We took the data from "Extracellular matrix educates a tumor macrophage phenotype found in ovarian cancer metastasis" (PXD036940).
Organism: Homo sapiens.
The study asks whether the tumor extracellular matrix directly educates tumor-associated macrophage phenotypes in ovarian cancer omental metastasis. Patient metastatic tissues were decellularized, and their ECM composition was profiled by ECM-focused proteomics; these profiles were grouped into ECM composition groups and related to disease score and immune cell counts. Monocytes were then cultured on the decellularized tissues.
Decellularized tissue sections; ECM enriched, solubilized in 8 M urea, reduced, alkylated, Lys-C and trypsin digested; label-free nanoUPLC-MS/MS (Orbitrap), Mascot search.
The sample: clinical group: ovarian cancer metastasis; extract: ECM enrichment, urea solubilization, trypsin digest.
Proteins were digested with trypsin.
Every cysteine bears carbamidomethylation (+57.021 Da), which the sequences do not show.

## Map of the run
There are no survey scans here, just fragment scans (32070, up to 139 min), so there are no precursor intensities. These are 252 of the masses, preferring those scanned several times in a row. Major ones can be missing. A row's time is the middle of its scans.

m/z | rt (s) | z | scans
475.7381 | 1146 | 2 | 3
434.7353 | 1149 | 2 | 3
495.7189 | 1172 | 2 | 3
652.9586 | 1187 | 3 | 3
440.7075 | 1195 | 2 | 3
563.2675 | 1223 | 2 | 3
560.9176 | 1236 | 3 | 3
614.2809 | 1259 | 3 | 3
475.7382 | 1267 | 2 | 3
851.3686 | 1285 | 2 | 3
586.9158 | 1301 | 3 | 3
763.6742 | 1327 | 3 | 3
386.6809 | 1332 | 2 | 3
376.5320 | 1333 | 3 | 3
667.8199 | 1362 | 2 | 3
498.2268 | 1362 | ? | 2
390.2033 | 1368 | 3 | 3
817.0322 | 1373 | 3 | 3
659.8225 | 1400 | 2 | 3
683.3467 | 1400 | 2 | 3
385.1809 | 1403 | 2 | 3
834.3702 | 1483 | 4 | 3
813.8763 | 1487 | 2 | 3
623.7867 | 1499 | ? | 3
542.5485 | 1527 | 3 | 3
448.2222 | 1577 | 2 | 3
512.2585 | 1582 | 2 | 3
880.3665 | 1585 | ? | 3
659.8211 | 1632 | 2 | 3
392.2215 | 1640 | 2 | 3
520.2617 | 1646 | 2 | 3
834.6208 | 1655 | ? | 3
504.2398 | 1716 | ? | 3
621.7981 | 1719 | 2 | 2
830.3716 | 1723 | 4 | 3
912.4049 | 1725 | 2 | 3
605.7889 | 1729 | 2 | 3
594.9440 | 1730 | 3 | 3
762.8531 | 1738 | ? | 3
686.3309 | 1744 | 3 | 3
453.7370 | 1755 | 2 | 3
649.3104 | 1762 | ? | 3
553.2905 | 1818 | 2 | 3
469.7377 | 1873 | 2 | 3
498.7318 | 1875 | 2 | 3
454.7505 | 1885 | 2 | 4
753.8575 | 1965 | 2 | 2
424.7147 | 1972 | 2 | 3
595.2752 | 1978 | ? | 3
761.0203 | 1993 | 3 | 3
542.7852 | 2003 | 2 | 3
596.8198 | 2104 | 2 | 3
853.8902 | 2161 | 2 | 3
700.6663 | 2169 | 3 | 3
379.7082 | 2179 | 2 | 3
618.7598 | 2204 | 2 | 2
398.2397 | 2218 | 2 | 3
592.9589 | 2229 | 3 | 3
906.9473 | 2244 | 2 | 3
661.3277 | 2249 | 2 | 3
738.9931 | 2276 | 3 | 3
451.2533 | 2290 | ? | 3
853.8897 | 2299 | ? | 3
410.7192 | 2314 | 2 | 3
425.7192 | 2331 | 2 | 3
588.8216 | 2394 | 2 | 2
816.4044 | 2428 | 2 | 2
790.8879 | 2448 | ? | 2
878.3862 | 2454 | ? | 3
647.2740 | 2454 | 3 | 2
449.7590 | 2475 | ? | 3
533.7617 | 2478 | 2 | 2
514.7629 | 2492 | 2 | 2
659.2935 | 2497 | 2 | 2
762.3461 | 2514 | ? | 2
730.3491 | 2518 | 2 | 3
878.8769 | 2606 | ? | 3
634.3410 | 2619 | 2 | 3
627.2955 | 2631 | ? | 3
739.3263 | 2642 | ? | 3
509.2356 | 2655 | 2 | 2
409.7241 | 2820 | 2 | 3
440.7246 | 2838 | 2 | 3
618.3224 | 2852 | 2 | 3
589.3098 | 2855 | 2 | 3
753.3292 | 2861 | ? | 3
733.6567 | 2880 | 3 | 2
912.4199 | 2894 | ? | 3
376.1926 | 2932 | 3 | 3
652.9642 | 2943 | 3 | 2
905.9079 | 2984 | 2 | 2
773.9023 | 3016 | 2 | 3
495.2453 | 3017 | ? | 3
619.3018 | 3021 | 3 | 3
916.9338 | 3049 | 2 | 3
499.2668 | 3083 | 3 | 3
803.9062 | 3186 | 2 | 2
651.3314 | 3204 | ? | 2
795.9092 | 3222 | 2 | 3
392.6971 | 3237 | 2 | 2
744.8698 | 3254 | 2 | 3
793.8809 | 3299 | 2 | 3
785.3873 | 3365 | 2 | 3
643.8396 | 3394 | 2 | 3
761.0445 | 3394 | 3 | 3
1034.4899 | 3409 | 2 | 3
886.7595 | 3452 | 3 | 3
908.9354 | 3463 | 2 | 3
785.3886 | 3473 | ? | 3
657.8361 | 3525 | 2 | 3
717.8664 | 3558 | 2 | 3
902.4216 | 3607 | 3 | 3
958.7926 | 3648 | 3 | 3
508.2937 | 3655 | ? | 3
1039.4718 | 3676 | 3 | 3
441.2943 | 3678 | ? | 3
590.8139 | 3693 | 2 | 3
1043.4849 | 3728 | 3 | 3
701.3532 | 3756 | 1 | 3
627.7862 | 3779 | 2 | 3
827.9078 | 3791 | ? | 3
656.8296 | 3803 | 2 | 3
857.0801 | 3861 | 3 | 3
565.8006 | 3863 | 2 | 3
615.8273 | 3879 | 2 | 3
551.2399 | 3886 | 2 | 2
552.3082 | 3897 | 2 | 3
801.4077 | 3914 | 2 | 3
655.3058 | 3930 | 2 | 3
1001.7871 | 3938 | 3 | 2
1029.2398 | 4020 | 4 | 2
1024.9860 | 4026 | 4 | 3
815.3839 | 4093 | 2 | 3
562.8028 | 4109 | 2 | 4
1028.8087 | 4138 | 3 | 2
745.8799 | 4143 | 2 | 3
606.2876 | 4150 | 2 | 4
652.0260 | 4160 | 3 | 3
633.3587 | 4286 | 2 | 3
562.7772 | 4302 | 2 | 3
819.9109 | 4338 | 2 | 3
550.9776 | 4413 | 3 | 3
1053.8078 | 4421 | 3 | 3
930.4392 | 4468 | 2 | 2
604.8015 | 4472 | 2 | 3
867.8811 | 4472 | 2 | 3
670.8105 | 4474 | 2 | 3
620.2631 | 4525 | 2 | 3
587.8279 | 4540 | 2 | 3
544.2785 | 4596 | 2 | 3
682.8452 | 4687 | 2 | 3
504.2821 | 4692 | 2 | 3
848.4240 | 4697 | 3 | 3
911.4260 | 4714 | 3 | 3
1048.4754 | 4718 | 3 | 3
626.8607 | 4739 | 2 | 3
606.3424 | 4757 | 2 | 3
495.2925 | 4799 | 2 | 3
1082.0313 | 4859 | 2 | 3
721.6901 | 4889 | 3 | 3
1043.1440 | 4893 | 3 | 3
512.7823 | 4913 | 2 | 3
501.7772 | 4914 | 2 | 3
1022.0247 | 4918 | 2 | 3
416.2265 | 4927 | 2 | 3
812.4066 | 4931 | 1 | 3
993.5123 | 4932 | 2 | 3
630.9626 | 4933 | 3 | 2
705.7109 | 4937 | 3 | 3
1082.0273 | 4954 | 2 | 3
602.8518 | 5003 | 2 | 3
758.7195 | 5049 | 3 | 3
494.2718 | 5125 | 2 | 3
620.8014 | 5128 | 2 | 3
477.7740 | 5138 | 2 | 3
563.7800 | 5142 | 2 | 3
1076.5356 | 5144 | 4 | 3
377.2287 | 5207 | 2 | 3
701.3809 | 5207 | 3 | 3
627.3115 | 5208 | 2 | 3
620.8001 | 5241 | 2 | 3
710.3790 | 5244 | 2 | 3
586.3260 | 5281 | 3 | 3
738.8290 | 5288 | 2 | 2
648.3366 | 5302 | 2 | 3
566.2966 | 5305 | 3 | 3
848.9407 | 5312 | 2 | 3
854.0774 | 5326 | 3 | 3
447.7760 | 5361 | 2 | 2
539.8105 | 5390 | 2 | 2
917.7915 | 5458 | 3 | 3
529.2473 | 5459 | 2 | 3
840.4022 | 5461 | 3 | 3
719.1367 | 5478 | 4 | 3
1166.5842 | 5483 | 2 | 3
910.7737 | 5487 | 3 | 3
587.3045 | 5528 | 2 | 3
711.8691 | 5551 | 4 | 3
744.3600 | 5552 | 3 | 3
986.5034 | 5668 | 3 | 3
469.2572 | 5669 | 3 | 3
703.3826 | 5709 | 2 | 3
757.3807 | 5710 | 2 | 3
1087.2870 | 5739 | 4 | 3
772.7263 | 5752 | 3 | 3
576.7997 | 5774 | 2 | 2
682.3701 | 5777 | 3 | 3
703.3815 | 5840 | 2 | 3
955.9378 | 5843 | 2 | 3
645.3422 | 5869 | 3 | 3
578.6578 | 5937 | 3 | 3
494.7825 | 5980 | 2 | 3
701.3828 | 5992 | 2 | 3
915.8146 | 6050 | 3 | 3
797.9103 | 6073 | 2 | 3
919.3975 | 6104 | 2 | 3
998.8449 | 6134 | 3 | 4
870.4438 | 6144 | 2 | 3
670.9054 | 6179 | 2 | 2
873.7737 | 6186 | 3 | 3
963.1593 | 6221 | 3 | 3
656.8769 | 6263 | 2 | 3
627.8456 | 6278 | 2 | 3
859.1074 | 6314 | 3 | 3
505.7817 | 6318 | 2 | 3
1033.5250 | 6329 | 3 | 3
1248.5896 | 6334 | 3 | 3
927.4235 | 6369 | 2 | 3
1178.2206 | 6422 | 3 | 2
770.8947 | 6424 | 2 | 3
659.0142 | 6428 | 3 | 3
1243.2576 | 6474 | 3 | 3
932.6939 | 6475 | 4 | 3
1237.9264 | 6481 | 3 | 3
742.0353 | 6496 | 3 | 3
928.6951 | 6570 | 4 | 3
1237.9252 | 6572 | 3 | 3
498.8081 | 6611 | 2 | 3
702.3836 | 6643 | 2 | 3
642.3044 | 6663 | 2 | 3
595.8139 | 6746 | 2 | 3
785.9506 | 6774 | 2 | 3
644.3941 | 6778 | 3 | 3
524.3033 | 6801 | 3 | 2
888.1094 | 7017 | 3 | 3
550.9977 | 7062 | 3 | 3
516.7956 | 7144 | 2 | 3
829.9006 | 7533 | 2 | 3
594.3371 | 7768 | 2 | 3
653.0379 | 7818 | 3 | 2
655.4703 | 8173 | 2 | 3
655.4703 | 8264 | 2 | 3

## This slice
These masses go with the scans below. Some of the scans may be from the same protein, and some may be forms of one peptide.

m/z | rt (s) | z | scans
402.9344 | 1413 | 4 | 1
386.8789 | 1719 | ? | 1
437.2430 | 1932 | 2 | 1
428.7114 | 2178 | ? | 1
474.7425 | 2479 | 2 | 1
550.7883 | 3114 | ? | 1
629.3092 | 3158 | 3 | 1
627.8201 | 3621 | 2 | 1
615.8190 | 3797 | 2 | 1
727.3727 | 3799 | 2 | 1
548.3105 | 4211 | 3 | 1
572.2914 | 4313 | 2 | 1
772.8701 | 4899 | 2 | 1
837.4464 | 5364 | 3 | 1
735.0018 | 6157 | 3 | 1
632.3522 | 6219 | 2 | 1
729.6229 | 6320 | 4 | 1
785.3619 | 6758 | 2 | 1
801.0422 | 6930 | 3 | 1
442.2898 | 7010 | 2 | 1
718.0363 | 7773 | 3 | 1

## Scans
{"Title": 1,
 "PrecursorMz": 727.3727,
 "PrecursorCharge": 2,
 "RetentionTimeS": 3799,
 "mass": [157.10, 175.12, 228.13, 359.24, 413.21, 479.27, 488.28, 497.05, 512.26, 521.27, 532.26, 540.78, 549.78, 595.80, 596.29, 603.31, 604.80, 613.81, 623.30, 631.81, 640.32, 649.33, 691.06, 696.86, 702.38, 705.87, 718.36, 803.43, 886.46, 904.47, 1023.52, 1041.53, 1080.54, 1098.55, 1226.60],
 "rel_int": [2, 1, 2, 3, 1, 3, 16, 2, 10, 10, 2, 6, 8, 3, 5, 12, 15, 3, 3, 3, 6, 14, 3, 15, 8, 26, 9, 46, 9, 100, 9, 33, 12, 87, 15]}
Proposed sequence: [Carbamyl]-LAQGHTTVDELAR, probability 0.90
Protein: Plectin (PLEC, Q15149)
Identified fragments: 904.47 [y8], 1098.55 [y10], 803.43 [y7], 1041.53 [y9], 488.28 [y4], 604.80 [b11(2+)], 1226.60 [y11], 649.33 [y12(2+)], 603.31 [y5], 1080.54 [y10-H2O], 512.26 [y9-H2O(2+)], 521.27 [y9(2+)], 718.36 [p-H2O(2+)], 886.46 [y8-H2O], 1023.52 [y9-H2O], 549.78 [y10(2+)], 702.38 [y6], 640.32 [b12(2+)], 540.78 [y10-H2O(2+)], 596.29 [b11-NH3(2+)], 613.81 [y11(2+)], 595.80 [b11-H2O(2+)], 359.24 [y3], 532.26 [b5-H2O], 228.13 [b2], 157.10 [b1], 175.12 [y1], 413.21 [b4]

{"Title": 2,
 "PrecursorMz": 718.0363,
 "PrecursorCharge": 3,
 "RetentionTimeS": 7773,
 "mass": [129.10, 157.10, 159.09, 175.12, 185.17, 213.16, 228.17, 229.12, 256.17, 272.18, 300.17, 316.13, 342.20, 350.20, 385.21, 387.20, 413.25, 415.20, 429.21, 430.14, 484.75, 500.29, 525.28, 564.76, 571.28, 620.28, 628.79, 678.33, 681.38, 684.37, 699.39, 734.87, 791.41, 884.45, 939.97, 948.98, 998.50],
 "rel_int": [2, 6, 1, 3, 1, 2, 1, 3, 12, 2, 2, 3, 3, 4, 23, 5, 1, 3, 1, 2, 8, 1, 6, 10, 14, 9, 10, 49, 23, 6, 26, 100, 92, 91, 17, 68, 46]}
Proposed sequence: [Carbamyl]-LVEWIIVQCGPDVGRPDR, probability 0.90
Protein: Transgelin (TAGLN, Q01995)
Identified fragments: 734.87 [y13(2+)], 791.41 [y14(2+)], 884.45 [y15(2+)], 948.98 [y16(2+)], 678.33 [y12(2+)], 998.50 [y17(2+)], 699.39 [y6], 681.38 [y6-H2O], 385.21 [b3], 939.97 [y16-H2O(2+)], 571.28 [b4], 256.17 [b2], 628.79 [y11(2+)], 564.76 [y10(2+)], 620.28 [y11-NH3(2+)], 484.75 [y9(2+)], 157.10 [b1], 525.28 [int. PDVGR], 684.37 [b5], 387.20 [y3], 350.20 [y6(2+)], 175.12 [y1], 229.12 [int. VE], 415.20 [int. VEW], 316.13 [int. EW], 129.10 [a1], 272.18 [int. WI-CO], 213.16 [int. IV], 300.17 [int. WI], 430.14 [int. CGPD], 185.17 [int. IV-CO], 429.21 [int. EWI], 159.09 [immonium W], 413.25 [int. WII], 228.17 [a2]

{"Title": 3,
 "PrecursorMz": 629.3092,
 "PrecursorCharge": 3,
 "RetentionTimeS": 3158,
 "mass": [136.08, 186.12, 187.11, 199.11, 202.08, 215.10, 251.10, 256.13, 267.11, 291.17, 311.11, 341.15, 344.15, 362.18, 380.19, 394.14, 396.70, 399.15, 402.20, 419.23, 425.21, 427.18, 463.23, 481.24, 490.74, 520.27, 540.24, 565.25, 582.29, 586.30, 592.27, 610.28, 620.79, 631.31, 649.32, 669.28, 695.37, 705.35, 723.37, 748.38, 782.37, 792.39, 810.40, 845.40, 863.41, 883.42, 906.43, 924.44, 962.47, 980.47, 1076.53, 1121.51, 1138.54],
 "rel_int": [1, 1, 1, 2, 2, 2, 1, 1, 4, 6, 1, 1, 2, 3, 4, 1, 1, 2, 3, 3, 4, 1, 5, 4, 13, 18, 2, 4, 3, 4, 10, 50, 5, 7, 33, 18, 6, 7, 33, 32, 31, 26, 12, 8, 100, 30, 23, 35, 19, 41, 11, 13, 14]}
Proposed sequence: HELTEISNVDVETQSGK, probability 0.99
Protein: Neuroblast differentiation-associated protein AHNAK (AHNAK, Q09666)
Identified fragments: 863.41 [y8], 610.28 [b5], 924.44 [b8], 649.32 [y6], 723.37 [b6], 748.38 [y7], 792.39 [b7-H2O], 906.43 [b8-H2O], 962.47 [y9], 520.27 [y5], 1138.54 [b10], 1121.51 [b10-NH3], 810.40 [b7], 1076.53 [y10], 592.27 [b5-H2O], 845.40 [y8-H2O], 705.35 [b6-H2O], 631.31 [y6-H2O], 291.17 [y3], 695.37 [a6], 463.23 [b4-H2O], 380.19 [b3], 267.11 [b2], 481.24 [b4], 362.18 [b6(2+)], 582.29 [y11(2+)], 402.20 [y4-NH3], 419.23 [y4], 202.08 [int. SN], 215.10 [int. VD], 344.15 [int. DVE], 186.12 [y2-H2O], 187.11 [y2-NH3], 396.70 [b7-H2O(2+)]

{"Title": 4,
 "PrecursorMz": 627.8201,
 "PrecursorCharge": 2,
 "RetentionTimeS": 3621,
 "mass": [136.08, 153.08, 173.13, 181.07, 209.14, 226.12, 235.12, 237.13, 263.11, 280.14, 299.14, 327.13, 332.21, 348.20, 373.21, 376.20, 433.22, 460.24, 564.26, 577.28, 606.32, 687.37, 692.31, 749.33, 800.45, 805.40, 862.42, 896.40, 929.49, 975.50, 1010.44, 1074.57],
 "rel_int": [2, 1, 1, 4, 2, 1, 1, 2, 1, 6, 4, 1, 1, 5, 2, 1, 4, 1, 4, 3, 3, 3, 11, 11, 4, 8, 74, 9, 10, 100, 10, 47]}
Proposed sequence: [Carbamyl]-HVIGLQMGSNR, probability 0.90
Protein: Transgelin (TAGLN, Q01995)
Identified fragments: 975.50 [y9], 862.42 [y8], 1074.57 [y10], 692.31 [y6], 805.40 [y7], 280.14 [b2], 564.26 [y5], 433.22 [y4], 181.07 [b1], 153.08 [a1], 376.20 [y3]

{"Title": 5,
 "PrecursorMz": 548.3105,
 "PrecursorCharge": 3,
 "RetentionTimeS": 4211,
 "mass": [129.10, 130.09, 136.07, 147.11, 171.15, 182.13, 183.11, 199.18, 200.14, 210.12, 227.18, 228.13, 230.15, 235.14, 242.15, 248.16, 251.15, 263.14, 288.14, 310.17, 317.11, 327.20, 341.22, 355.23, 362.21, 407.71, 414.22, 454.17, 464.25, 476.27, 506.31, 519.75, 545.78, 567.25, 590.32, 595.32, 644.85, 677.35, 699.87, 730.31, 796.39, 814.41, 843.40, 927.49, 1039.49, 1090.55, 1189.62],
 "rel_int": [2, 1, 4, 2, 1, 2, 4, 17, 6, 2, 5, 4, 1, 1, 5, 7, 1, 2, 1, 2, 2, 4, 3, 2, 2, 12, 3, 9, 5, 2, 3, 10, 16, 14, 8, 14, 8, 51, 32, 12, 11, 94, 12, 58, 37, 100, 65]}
Proposed sequence: LLQVVYLHSNN[Deamidated]ITK, probability 0.85 or LLQVVYLHSN[Deamidated]NITK, probability 0.10
Protein: Biglycan (BGN, P21810)
Identified fragments, assuming the first: 1090.55 [y9], 814.41 [y7], 1189.62 [y10], 927.49 [y8], 677.35 [y6], 699.87 [y12-H2O(2+)], 199.18 [a2], 545.78 [y9(2+)], 595.32 [y10(2+)], 407.71 [y7(2+)], 796.39 [y7-H2O], 454.17 [int. HSNN[Deamidated]], 644.85 [y11(2+)], 590.32 [y5], 248.16 [y2], 200.14 [int. QV-CO], 464.25 [y8(2+)], 242.15 [int. LQ], 227.18 [b2], 136.07 [immonium Y], 327.20 [int. QVV], 228.13 [int. QV], 414.22 [int. YLH], 341.22 [int. LQV], 147.11 [y1], 355.23 [b3], 362.21 [int. VVY], 476.27 [y4], 317.11 [int. SNN[Deamidated]], 263.14 [int. VY], 129.10 [y1-H2O], 235.14 [int. VY-CO], 230.15 [y2-H2O], 251.15 [int. LH], 130.09 [y1-NH3]

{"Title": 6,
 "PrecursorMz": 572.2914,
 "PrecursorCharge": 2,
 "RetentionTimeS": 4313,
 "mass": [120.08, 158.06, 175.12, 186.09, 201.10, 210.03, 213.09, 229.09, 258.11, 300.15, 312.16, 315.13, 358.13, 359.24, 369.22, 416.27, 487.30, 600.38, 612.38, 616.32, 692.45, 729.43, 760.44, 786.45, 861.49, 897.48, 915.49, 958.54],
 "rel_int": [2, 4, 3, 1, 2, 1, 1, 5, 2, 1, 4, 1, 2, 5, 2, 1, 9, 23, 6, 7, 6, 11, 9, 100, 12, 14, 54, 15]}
Proposed sequence: [Carbamyl]-GGAEGELQALR, probability 0.85 or something unlisted, probability 0.15
Protein: Plectin (PLEC, Q15149)
Identified fragments: 786.45 [y7], 915.49 [y8], 600.38 [y5], 897.48 [y8-H2O], 729.43 [y6], 487.30 [y4], 229.09 [b3], 359.24 [y3], 158.06 [b2], 175.12 [y1], 258.11 [int. GAE], 201.10 [a3], 358.13 [b4], 300.15 [int. GEL], 315.13 [int. GAEG]

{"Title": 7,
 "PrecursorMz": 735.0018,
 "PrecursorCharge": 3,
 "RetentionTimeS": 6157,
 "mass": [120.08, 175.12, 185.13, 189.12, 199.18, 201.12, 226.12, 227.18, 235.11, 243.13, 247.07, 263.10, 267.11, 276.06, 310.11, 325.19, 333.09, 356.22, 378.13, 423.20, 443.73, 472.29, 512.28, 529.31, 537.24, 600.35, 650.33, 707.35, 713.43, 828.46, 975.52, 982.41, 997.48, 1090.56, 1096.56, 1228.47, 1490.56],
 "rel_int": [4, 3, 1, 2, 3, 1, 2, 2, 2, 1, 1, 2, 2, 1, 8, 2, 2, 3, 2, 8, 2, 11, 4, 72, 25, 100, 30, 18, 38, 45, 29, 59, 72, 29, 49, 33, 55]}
Proposed sequence: [Carbamyl]-EHINLGCDMDFDIAGPSIR, probability 0.80 or something unlisted, probability 0.20
Protein: Non-selective voltage-gated ion channel VDAC1 (VDAC1, P21796), if the peptide is right
Identified fragments: 600.35 [y6], 529.31 [y5], 982.41 [b8], 1490.56 [b12], 828.46 [y8], 713.43 [y7], 1228.47 [b10], 650.33 [b5], 975.52 [y9], 1090.56 [y10], 537.24 [b4], 707.35 [b6], 472.29 [y4], 310.11 [b2], 423.20 [b3], 120.08 [immonium F], 512.28 [y5-NH3], 175.12 [y1], 263.10 [int. DF], 226.12 [int. AGP], 378.13 [int. DFD], 333.09 [int. GCD], 235.11 [int. DF-CO], 247.07 [int. DM], 276.06 [int. CD], 201.12 [int. SI], 185.13 [int. IA]

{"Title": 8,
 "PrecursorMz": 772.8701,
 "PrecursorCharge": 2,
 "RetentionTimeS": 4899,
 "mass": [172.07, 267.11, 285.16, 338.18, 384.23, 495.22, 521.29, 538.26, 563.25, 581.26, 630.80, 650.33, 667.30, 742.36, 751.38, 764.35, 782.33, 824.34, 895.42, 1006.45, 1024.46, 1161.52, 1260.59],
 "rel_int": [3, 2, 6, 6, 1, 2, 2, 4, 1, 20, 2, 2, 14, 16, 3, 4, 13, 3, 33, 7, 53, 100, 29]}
Proposed sequence: [Carbamyl]-QLVHELDEAEYR, probability 0.85 or something unlisted, probability 0.15
Protein: Proteasome activator complex subunit 1 (PSME1, Q06323)
Identified fragments: 1161.52 [y9], 1024.46 [y8], 895.42 [y7], 1260.59 [y10], 581.26 [y9(2+)], 667.30 [y5], 782.33 [y6], 1006.45 [y8-H2O], 285.16 [b2], 338.18 [y2], 538.26 [y4], 172.07 [b1], 521.29 [b4], 630.80 [y10(2+)], 650.33 [b5], 267.11 [int. HE], 495.22 [int. HELD], 384.23 [b3]

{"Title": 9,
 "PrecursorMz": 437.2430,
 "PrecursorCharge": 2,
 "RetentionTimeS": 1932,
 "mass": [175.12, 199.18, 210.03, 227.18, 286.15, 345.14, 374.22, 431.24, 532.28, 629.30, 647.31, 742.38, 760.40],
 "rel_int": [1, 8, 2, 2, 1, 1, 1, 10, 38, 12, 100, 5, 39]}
Proposed sequence: ILDTGAAGR, probability 0.99
Protein: Protein disulfide-isomerase A6 (PDIA6, Q15084)
Identified fragments: 647.31 [y7], 760.40 [y8], 532.28 [y6], 629.30 [y7-H2O], 431.24 [y5], 199.18 [a2], 742.38 [y8-H2O], 227.18 [b2], 374.22 [y4], 345.14 [int. DTGA], 286.15 [y3-NH3], 175.12 [y1]

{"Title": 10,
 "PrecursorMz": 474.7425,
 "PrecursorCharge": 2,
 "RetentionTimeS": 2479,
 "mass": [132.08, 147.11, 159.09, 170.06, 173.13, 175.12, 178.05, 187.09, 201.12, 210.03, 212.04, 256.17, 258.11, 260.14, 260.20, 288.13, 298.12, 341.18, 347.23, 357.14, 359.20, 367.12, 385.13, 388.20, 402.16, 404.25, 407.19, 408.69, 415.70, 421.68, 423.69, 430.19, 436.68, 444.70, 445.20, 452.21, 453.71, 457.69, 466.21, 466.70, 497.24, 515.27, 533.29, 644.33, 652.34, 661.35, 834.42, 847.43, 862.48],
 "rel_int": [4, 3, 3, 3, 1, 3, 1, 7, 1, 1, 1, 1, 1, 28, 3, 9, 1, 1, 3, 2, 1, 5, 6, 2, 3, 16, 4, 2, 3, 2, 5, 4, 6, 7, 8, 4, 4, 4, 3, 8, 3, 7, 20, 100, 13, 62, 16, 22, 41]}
Proposed sequence: TWQEGSLK, probability 0.99
Protein: Glutathione S-transferase P (GSTP1, P09211)
Identified fragments: 644.33 [y6-NH3], 661.35 [y6], 260.14 [a2], 847.43 [y7], 533.29 [y5], 404.25 [y4], 288.13 [b2], 402.16 [int. QEGS], 147.11 [y1], 260.20 [y2], 415.70 [y7-NH3(2+)], 347.23 [y3], 159.09 [immonium W], 388.20 [a3], 201.12 [int. SL], 258.11 [int. QE], 173.13 [int. SL-CO]

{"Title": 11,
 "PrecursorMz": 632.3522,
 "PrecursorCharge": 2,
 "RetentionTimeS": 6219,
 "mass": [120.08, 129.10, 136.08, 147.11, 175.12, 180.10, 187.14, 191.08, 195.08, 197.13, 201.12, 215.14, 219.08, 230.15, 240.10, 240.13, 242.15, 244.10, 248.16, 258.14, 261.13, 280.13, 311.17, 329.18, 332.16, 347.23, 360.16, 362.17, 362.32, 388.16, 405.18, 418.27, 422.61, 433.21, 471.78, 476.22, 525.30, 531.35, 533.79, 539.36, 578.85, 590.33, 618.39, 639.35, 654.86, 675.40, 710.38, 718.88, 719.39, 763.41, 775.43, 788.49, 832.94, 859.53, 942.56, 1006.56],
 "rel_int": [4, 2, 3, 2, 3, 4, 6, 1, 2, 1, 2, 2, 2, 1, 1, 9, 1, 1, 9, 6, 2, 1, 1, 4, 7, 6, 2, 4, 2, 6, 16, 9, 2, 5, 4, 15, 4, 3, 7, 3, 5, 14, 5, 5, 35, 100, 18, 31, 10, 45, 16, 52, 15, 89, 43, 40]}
Proposed sequence: [Carbamyl]-TLM[Oxidation]ALGSLAVTK, probability 0.80 or something unlisted, probability 0.20
Protein: Transgelin (TAGLN, Q01995), if the peptide is right
Identified fragments: 675.40 [y7], 859.53 [y9], 788.49 [y8], 942.56 [y10-CH4SO], 1006.56 [y10], 405.18 [b3], 476.22 [b4], 248.16 [y2], 240.13 [b2-H2O], 418.27 [y4], 332.16 [int. LM[Oxidation]A], 347.23 [y3], 258.14 [b2], 618.39 [y6], 329.18 [int. ALGS], 525.30 [b5-CH4SO], 531.35 [y5], 129.10 [y1-H2O], 261.13 [int. LM[Oxidation]], 147.11 [y1], 219.08 [int. M[Oxidation]A], 201.12 [int. SL], 191.08 [int. M[Oxidation]A-CO], 230.15 [a2], 242.15 [int. ALG]

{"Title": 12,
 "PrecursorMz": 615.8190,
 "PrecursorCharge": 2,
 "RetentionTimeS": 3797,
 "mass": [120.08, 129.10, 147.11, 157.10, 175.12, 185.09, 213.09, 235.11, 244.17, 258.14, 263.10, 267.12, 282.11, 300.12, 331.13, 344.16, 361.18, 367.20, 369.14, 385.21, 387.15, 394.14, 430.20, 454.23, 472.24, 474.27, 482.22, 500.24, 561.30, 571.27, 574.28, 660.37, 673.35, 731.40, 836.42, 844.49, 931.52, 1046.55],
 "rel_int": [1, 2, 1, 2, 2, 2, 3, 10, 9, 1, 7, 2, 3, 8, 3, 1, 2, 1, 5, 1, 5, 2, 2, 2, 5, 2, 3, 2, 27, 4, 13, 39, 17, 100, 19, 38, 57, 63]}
Proposed sequence: SPDSLAVSLGER, probability 0.99
Protein: Immunoglobulin kappa variable 4-1 (IGKV4-1, P06312)
Identified fragments: 731.40 [y7], 1046.55 [y10], 931.52 [y9], 660.37 [y6], 844.49 [y8], 561.30 [y5], 300.12 [b3], 387.15 [b4], 369.14 [b4-H2O], 472.24 [a5], 571.27 [b6], 482.22 [b5-H2O], 282.11 [b3-H2O], 213.09 [int. PD], 175.12 [y1], 500.24 [b5], 157.10 [a2], 474.27 [y4], 361.18 [y3], 185.09 [b2], 258.14 [int. AVS], 344.16 [y3-NH3]

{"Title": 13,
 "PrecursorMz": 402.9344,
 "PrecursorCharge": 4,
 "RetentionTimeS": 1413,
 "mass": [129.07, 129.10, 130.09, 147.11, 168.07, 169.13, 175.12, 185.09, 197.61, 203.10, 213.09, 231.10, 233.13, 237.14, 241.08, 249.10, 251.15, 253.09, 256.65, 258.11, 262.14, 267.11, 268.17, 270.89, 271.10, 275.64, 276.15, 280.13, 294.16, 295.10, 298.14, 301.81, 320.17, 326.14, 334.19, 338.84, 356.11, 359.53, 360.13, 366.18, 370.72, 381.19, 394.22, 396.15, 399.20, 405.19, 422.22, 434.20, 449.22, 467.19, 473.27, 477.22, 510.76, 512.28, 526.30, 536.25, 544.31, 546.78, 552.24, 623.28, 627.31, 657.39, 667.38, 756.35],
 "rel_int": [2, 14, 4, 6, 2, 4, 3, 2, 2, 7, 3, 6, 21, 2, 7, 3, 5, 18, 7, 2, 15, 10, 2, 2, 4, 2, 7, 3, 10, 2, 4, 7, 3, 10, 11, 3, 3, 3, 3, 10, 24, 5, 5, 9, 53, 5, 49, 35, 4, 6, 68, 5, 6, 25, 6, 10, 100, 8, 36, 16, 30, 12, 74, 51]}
Proposed sequence: GVHEEATEEDIHDK, probability 0.99
Protein: RNA-binding protein 8A (RBM8A, Q9Y5S9)
Identified fragments: 399.20 [y3], 756.35 [y6], 552.24 [b5], 434.20 [y7-H2O(2+)], 627.31 [y5], 512.28 [y4], 623.28 [b6], 262.14 [y2], 129.10 [a2], 294.16 [b3], 366.18 [int. VHE], 396.15 [int. HEE], 256.65 [y4(2+)], 276.15 [b3-H2O], 147.11 [y1], 467.19 [int. HEEA], 381.19 [y3-H2O], 130.09 [y1-NH3]

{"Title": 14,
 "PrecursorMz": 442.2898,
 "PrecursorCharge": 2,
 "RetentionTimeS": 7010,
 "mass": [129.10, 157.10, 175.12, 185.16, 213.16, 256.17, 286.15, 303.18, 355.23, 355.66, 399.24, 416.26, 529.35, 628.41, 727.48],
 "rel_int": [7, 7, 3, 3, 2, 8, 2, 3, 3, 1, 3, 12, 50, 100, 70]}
Proposed sequence: [Carbamyl]-IVVLLQR, probability 0.90
Protein: Proteasome activator complex subunit 1 (PSME1, Q06323)
Identified fragments: 628.41 [y5], 727.48 [y6], 529.35 [y4], 416.26 [y3], 256.17 [b2], 157.10 [b1], 129.10 [a1], 399.24 [y3-NH3], 355.23 [b3], 303.18 [y2], 175.12 [y1], 185.16 [int. VL-CO], 286.15 [y2-NH3], 213.16 [int. VL]

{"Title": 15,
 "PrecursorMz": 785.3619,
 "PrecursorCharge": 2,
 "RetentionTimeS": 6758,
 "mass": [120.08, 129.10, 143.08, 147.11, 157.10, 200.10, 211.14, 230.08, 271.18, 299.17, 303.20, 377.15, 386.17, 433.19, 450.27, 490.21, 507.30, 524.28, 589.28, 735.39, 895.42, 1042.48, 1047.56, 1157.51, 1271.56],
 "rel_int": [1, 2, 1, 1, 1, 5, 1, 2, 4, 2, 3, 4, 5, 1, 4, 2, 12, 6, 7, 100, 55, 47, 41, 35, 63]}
Proposed sequence: [Carbamyl]-VGVNDFCPMGFGVK, probability 0.80 or something unlisted, probability 0.20
Protein: Biglycan (BGN, P21810), if the peptide is right
Identified fragments: 735.39 [y7], 1271.56 [y11], 895.42 [y8], 1042.48 [y9], 1157.51 [y10], 507.30 [y5], 589.28 [int. PMGFGV], 200.10 [b2], 386.17 [int. GVND], 271.18 [a3], 377.15 [int. NDF], 450.27 [y4], 303.20 [y3], 299.17 [b3], 490.21 [int. PMGFG], 230.08 [int. ND], 129.10 [y1-H2O], 143.08 [b1], 157.10 [int. GV], 433.19 [int. PMGF], 147.11 [y1], 120.08 [immonium F]

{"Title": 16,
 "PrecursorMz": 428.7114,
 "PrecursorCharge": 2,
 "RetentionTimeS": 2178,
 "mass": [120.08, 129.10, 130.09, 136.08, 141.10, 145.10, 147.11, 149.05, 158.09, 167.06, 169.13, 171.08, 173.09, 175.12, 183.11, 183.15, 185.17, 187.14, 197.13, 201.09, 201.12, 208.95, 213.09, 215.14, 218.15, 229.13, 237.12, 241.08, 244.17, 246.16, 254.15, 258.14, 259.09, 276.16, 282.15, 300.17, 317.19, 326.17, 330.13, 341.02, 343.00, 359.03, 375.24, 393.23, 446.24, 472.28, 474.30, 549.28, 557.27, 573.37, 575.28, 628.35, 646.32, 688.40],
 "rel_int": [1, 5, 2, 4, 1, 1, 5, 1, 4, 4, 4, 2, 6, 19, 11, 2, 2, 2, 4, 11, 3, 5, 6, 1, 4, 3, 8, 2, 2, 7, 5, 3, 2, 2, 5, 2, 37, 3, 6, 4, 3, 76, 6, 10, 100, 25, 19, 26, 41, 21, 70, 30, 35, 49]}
Proposed sequence: [Gln->pyro-Glu]-QVAEEAAR, probability 0.99
Protein: Plectin (PLEC, Q15149)
Identified fragments: 446.24 [y4], 575.28 [y5], 557.27 [y5-H2O], 317.19 [y3], 646.32 [y6], 175.12 [y1], 183.11 [a2], 201.09 [int. AE], 246.16 [y2], 173.09 [int. AE-CO], 330.13 [int. AEE], 282.15 [b3], 254.15 [a3], 158.09 [y1-NH3], 229.13 [y2-NH3], 300.17 [y3-NH3], 241.08 [int. EE-H2O], 259.09 [int. EE]

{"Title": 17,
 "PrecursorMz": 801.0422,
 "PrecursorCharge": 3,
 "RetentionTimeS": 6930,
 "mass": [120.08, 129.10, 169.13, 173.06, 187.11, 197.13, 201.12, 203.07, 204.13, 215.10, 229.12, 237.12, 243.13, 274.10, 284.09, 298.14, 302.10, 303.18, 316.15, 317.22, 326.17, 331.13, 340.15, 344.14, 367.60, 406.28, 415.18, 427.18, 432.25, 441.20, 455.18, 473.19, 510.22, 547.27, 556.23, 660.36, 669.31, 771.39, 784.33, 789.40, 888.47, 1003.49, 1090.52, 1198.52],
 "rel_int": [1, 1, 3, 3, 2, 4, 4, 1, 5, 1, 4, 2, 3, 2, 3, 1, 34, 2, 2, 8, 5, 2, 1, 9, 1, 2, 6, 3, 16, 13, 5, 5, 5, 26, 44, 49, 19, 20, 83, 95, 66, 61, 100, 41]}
Proposed sequence: DGELPVEDDIDLSDVELDDLGK, probability 0.99
Protein: Protein disulfide-isomerase A6 (PDIA6, Q15084)
Identified fragments: 1090.52 [y10], 789.40 [y7], 888.47 [y8], 1003.49 [y9], 660.36 [y6], 556.23 [int. PVEDD], 1198.52 [b11], 302.10 [b3], 547.27 [y5], 771.39 [y7-H2O], 669.31 [int. PVEDDI], 432.25 [y4], 441.20 [int. PVED], 344.14 [int. VED], 317.22 [y3], 415.18 [b4], 326.17 [int. PVE], 204.13 [y2], 473.19 [int. EDDI], 229.12 [int. VE], 197.13 [int. PV], 201.12 [int. LS], 169.13 [int. PV-CO], 173.06 [b2], 284.09 [b3-H2O], 243.13 [int. EL], 187.11 [y2-NH3], 316.15 [int. DLS], 274.10 [a3], 298.14 [int. DLS-H2O], 215.10 [int. DV], 203.07 [int. SD], 129.10 [y1-H2O]

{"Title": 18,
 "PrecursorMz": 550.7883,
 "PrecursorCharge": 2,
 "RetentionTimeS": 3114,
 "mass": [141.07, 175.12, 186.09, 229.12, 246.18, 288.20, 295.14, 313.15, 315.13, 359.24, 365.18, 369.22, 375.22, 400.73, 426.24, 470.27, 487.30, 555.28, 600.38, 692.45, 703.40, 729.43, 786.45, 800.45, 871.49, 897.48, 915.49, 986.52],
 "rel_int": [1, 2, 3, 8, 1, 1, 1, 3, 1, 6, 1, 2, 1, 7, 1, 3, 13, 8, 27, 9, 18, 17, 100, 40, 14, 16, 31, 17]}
Compared with scan 6, the neutral mass is about 43.01 Da lighter. The peaks in common include that scan's y1, y3, y4, y5, y6, y7 and y8. Moved by the same mass: scan 6's b3 to 186.09, b4 to 315.13.
Proposed sequence: GGAEGELQALR, probability 0.99
Protein: Plectin (PLEC, Q15149)
Identified fragments: 786.45 [y7], 915.49 [y8], 600.38 [y5], 729.43 [y6], 897.48 [y8-H2O], 487.30 [y4], 359.24 [y3], 470.27 [y4-NH3], 186.09 [b3], 175.12 [y1], 315.13 [b4], 288.20 [y2]

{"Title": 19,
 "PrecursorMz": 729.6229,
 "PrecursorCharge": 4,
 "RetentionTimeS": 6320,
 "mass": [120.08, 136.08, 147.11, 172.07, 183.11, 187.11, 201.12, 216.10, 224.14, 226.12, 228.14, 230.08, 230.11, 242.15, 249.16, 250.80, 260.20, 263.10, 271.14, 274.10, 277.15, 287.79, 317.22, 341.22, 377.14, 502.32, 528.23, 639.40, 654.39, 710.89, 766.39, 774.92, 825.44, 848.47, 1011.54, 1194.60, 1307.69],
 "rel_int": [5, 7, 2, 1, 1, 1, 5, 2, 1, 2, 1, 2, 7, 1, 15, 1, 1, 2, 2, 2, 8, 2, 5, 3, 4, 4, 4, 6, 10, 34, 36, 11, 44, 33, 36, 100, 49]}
Proposed sequence: IYFDNLQSGEVTQLLNTMGHHTVGLK, probability 0.90
Protein: Neuroblast differentiation-associated protein AHNAK (AHNAK, Q09666)
Identified fragments: 1194.60 [y11], 1307.69 [y12], 825.44 [y15(2+)], 766.39 [y14-NH3(2+)], 1011.54 [y19(2+)], 710.89 [y13(2+)], 848.47 [y8], 249.16 [a2], 774.92 [y14(2+)], 654.39 [y6], 277.15 [b2], 230.11 [int. TQ], 136.08 [immonium Y], 317.22 [y3], 120.08 [immonium F], 201.12 [int. VT], 377.14 [int. FDN], 341.22 [int. LLN], 147.11 [y1], 274.10 [int. SGE], 216.10 [int. QS], 230.08 [int. DN], 263.10 [int. FD], 260.20 [y2], 228.14 [int. NL], 183.11 [int. VT-H2O], 242.15 [int. LQ]

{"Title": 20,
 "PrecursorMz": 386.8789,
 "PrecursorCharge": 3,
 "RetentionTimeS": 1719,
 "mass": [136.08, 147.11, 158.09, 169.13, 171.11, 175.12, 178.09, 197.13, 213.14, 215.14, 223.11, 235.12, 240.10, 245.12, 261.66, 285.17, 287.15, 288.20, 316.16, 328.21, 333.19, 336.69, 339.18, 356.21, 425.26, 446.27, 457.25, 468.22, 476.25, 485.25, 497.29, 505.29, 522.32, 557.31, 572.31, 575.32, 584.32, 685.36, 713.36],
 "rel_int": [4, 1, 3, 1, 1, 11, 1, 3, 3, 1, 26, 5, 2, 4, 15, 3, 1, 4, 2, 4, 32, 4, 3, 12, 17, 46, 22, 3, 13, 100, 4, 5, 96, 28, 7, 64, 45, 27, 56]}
Proposed sequence: RQAEVELASR, probability 0.99
Protein: Plectin (PLEC, Q15149)
Identified fragments: 485.25 [b4], 575.32 [y5], 713.36 [b6], 446.27 [y4], 584.32 [b5], 333.19 [y3], 557.31 [y5-H2O], 685.36 [a6], 457.25 [a4], 356.21 [b3], 175.12 [y1], 328.21 [a3], 245.12 [y2-NH3], 339.18 [b3-NH3], 285.17 [b2], 468.22 [b4-NH3], 158.09 [y1-NH3], 316.16 [y3-NH3]

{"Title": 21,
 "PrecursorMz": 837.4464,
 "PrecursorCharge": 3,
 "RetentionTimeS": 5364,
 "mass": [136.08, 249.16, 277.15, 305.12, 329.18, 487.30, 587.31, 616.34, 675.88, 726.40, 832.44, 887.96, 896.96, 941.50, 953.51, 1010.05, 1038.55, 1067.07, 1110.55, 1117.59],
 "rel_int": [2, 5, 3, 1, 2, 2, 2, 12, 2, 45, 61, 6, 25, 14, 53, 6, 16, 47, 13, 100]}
Proposed sequence: YLTGGLIEPDTPGRVPLDEALQR, probability 0.99
Protein: Plectin (PLEC, Q15149)
Identified fragments: 1117.59 [y21(2+)], 832.44 [y15(2+)], 953.51 [y17(2+)], 1067.07 [y20(2+)], 726.40 [y13(2+)], 896.96 [y16(2+)], 1038.55 [y19(2+)], 941.50 [y8], 616.34 [y5], 1010.05 [y18(2+)], 887.96 [y16-H2O(2+)], 249.16 [a2], 277.15 [b2], 136.08 [immonium Y], 675.88 [y12(2+)], 329.18 [int. LTGG], 487.30 [y4], 587.31 [b6-H2O]

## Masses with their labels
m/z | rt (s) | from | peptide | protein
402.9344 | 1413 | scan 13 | GVHEEATEEDIHDK | RBM8A
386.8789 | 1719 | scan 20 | RQAEVELASR | PLEC
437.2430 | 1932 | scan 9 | ILDTGAAGR | PDIA6
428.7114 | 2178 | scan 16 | [Gln->pyro-Glu]-QVAEEAAR | PLEC
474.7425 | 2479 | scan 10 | TWQEGSLK | GSTP1
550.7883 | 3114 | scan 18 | GGAEGELQALR | PLEC
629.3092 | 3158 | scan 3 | HELTEISNVDVETQSGK | AHNAK
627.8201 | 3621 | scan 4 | [Carbamyl]-HVIGLQMGSNR | TAGLN
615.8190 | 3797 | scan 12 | SPDSLAVSLGER | IGKV4-1
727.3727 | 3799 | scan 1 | [Carbamyl]-LAQGHTTVDELAR | PLEC
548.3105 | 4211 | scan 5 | LLQVVYLHSNN[Deamidated]ITK (site uncertain) | BGN
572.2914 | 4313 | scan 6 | [Carbamyl]-GGAEGELQALR | PLEC
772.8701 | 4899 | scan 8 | [Carbamyl]-QLVHELDEAEYR | PSME1
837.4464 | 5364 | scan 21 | YLTGGLIEPDTPGRVPLDEALQR | PLEC
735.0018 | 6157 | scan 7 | [Carbamyl]-EHINLGCDMDFDIAGPSIR (uncertain) | VDAC1, if the peptide is right
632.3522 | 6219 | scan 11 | [Carbamyl]-TLM[Oxidation]ALGSLAVTK (uncertain) | TAGLN, if the peptide is right
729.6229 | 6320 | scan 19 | IYFDNLQSGEVTQLLNTMGHHTVGLK | AHNAK
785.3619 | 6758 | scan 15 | [Carbamyl]-VGVNDFCPMGFGVK (uncertain) | BGN, if the peptide is right
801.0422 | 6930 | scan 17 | DGELPVEDDIDLSDVELDDLGK | PDIA6
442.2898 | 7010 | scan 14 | [Carbamyl]-IVVLLQR | PSME1
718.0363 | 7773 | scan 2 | [Carbamyl]-LVEWIIVQCGPDVGRPDR | TAGLN

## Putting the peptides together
- Scans 1, 6, 16, 18, 20 and 21: 5 peptides of Plectin (PLEC, Q15149). These scans cover residues 1606-1616, 1648-1657, 2412-2419, 2809-2821 and 4529-4551 of its 4684 residues.
- Scans 2 and 4: 2 peptides of Transgelin (TAGLN, Q01995). These scans cover residues 30-47 and 173-183 of its 201 residues. Scan 11 may belong here too.
- Scans 3 and 19: 2 peptides of Neuroblast differentiation-associated protein AHNAK (AHNAK, Q09666). These scans cover residues 60-85 and 187-203 of its 5890 residues.
- Scans 8 and 14: 2 peptides of Proteasome activator complex subunit 1 (PSME1, Q06323). These scans cover residues 110-116 and 199-210 of its 249 residues.
- Scans 9 and 17: 2 peptides of Protein disulfide-isomerase A6 (PDIA6, Q15084). These scans cover residues 305-313 and 416-437 of its 440 residues.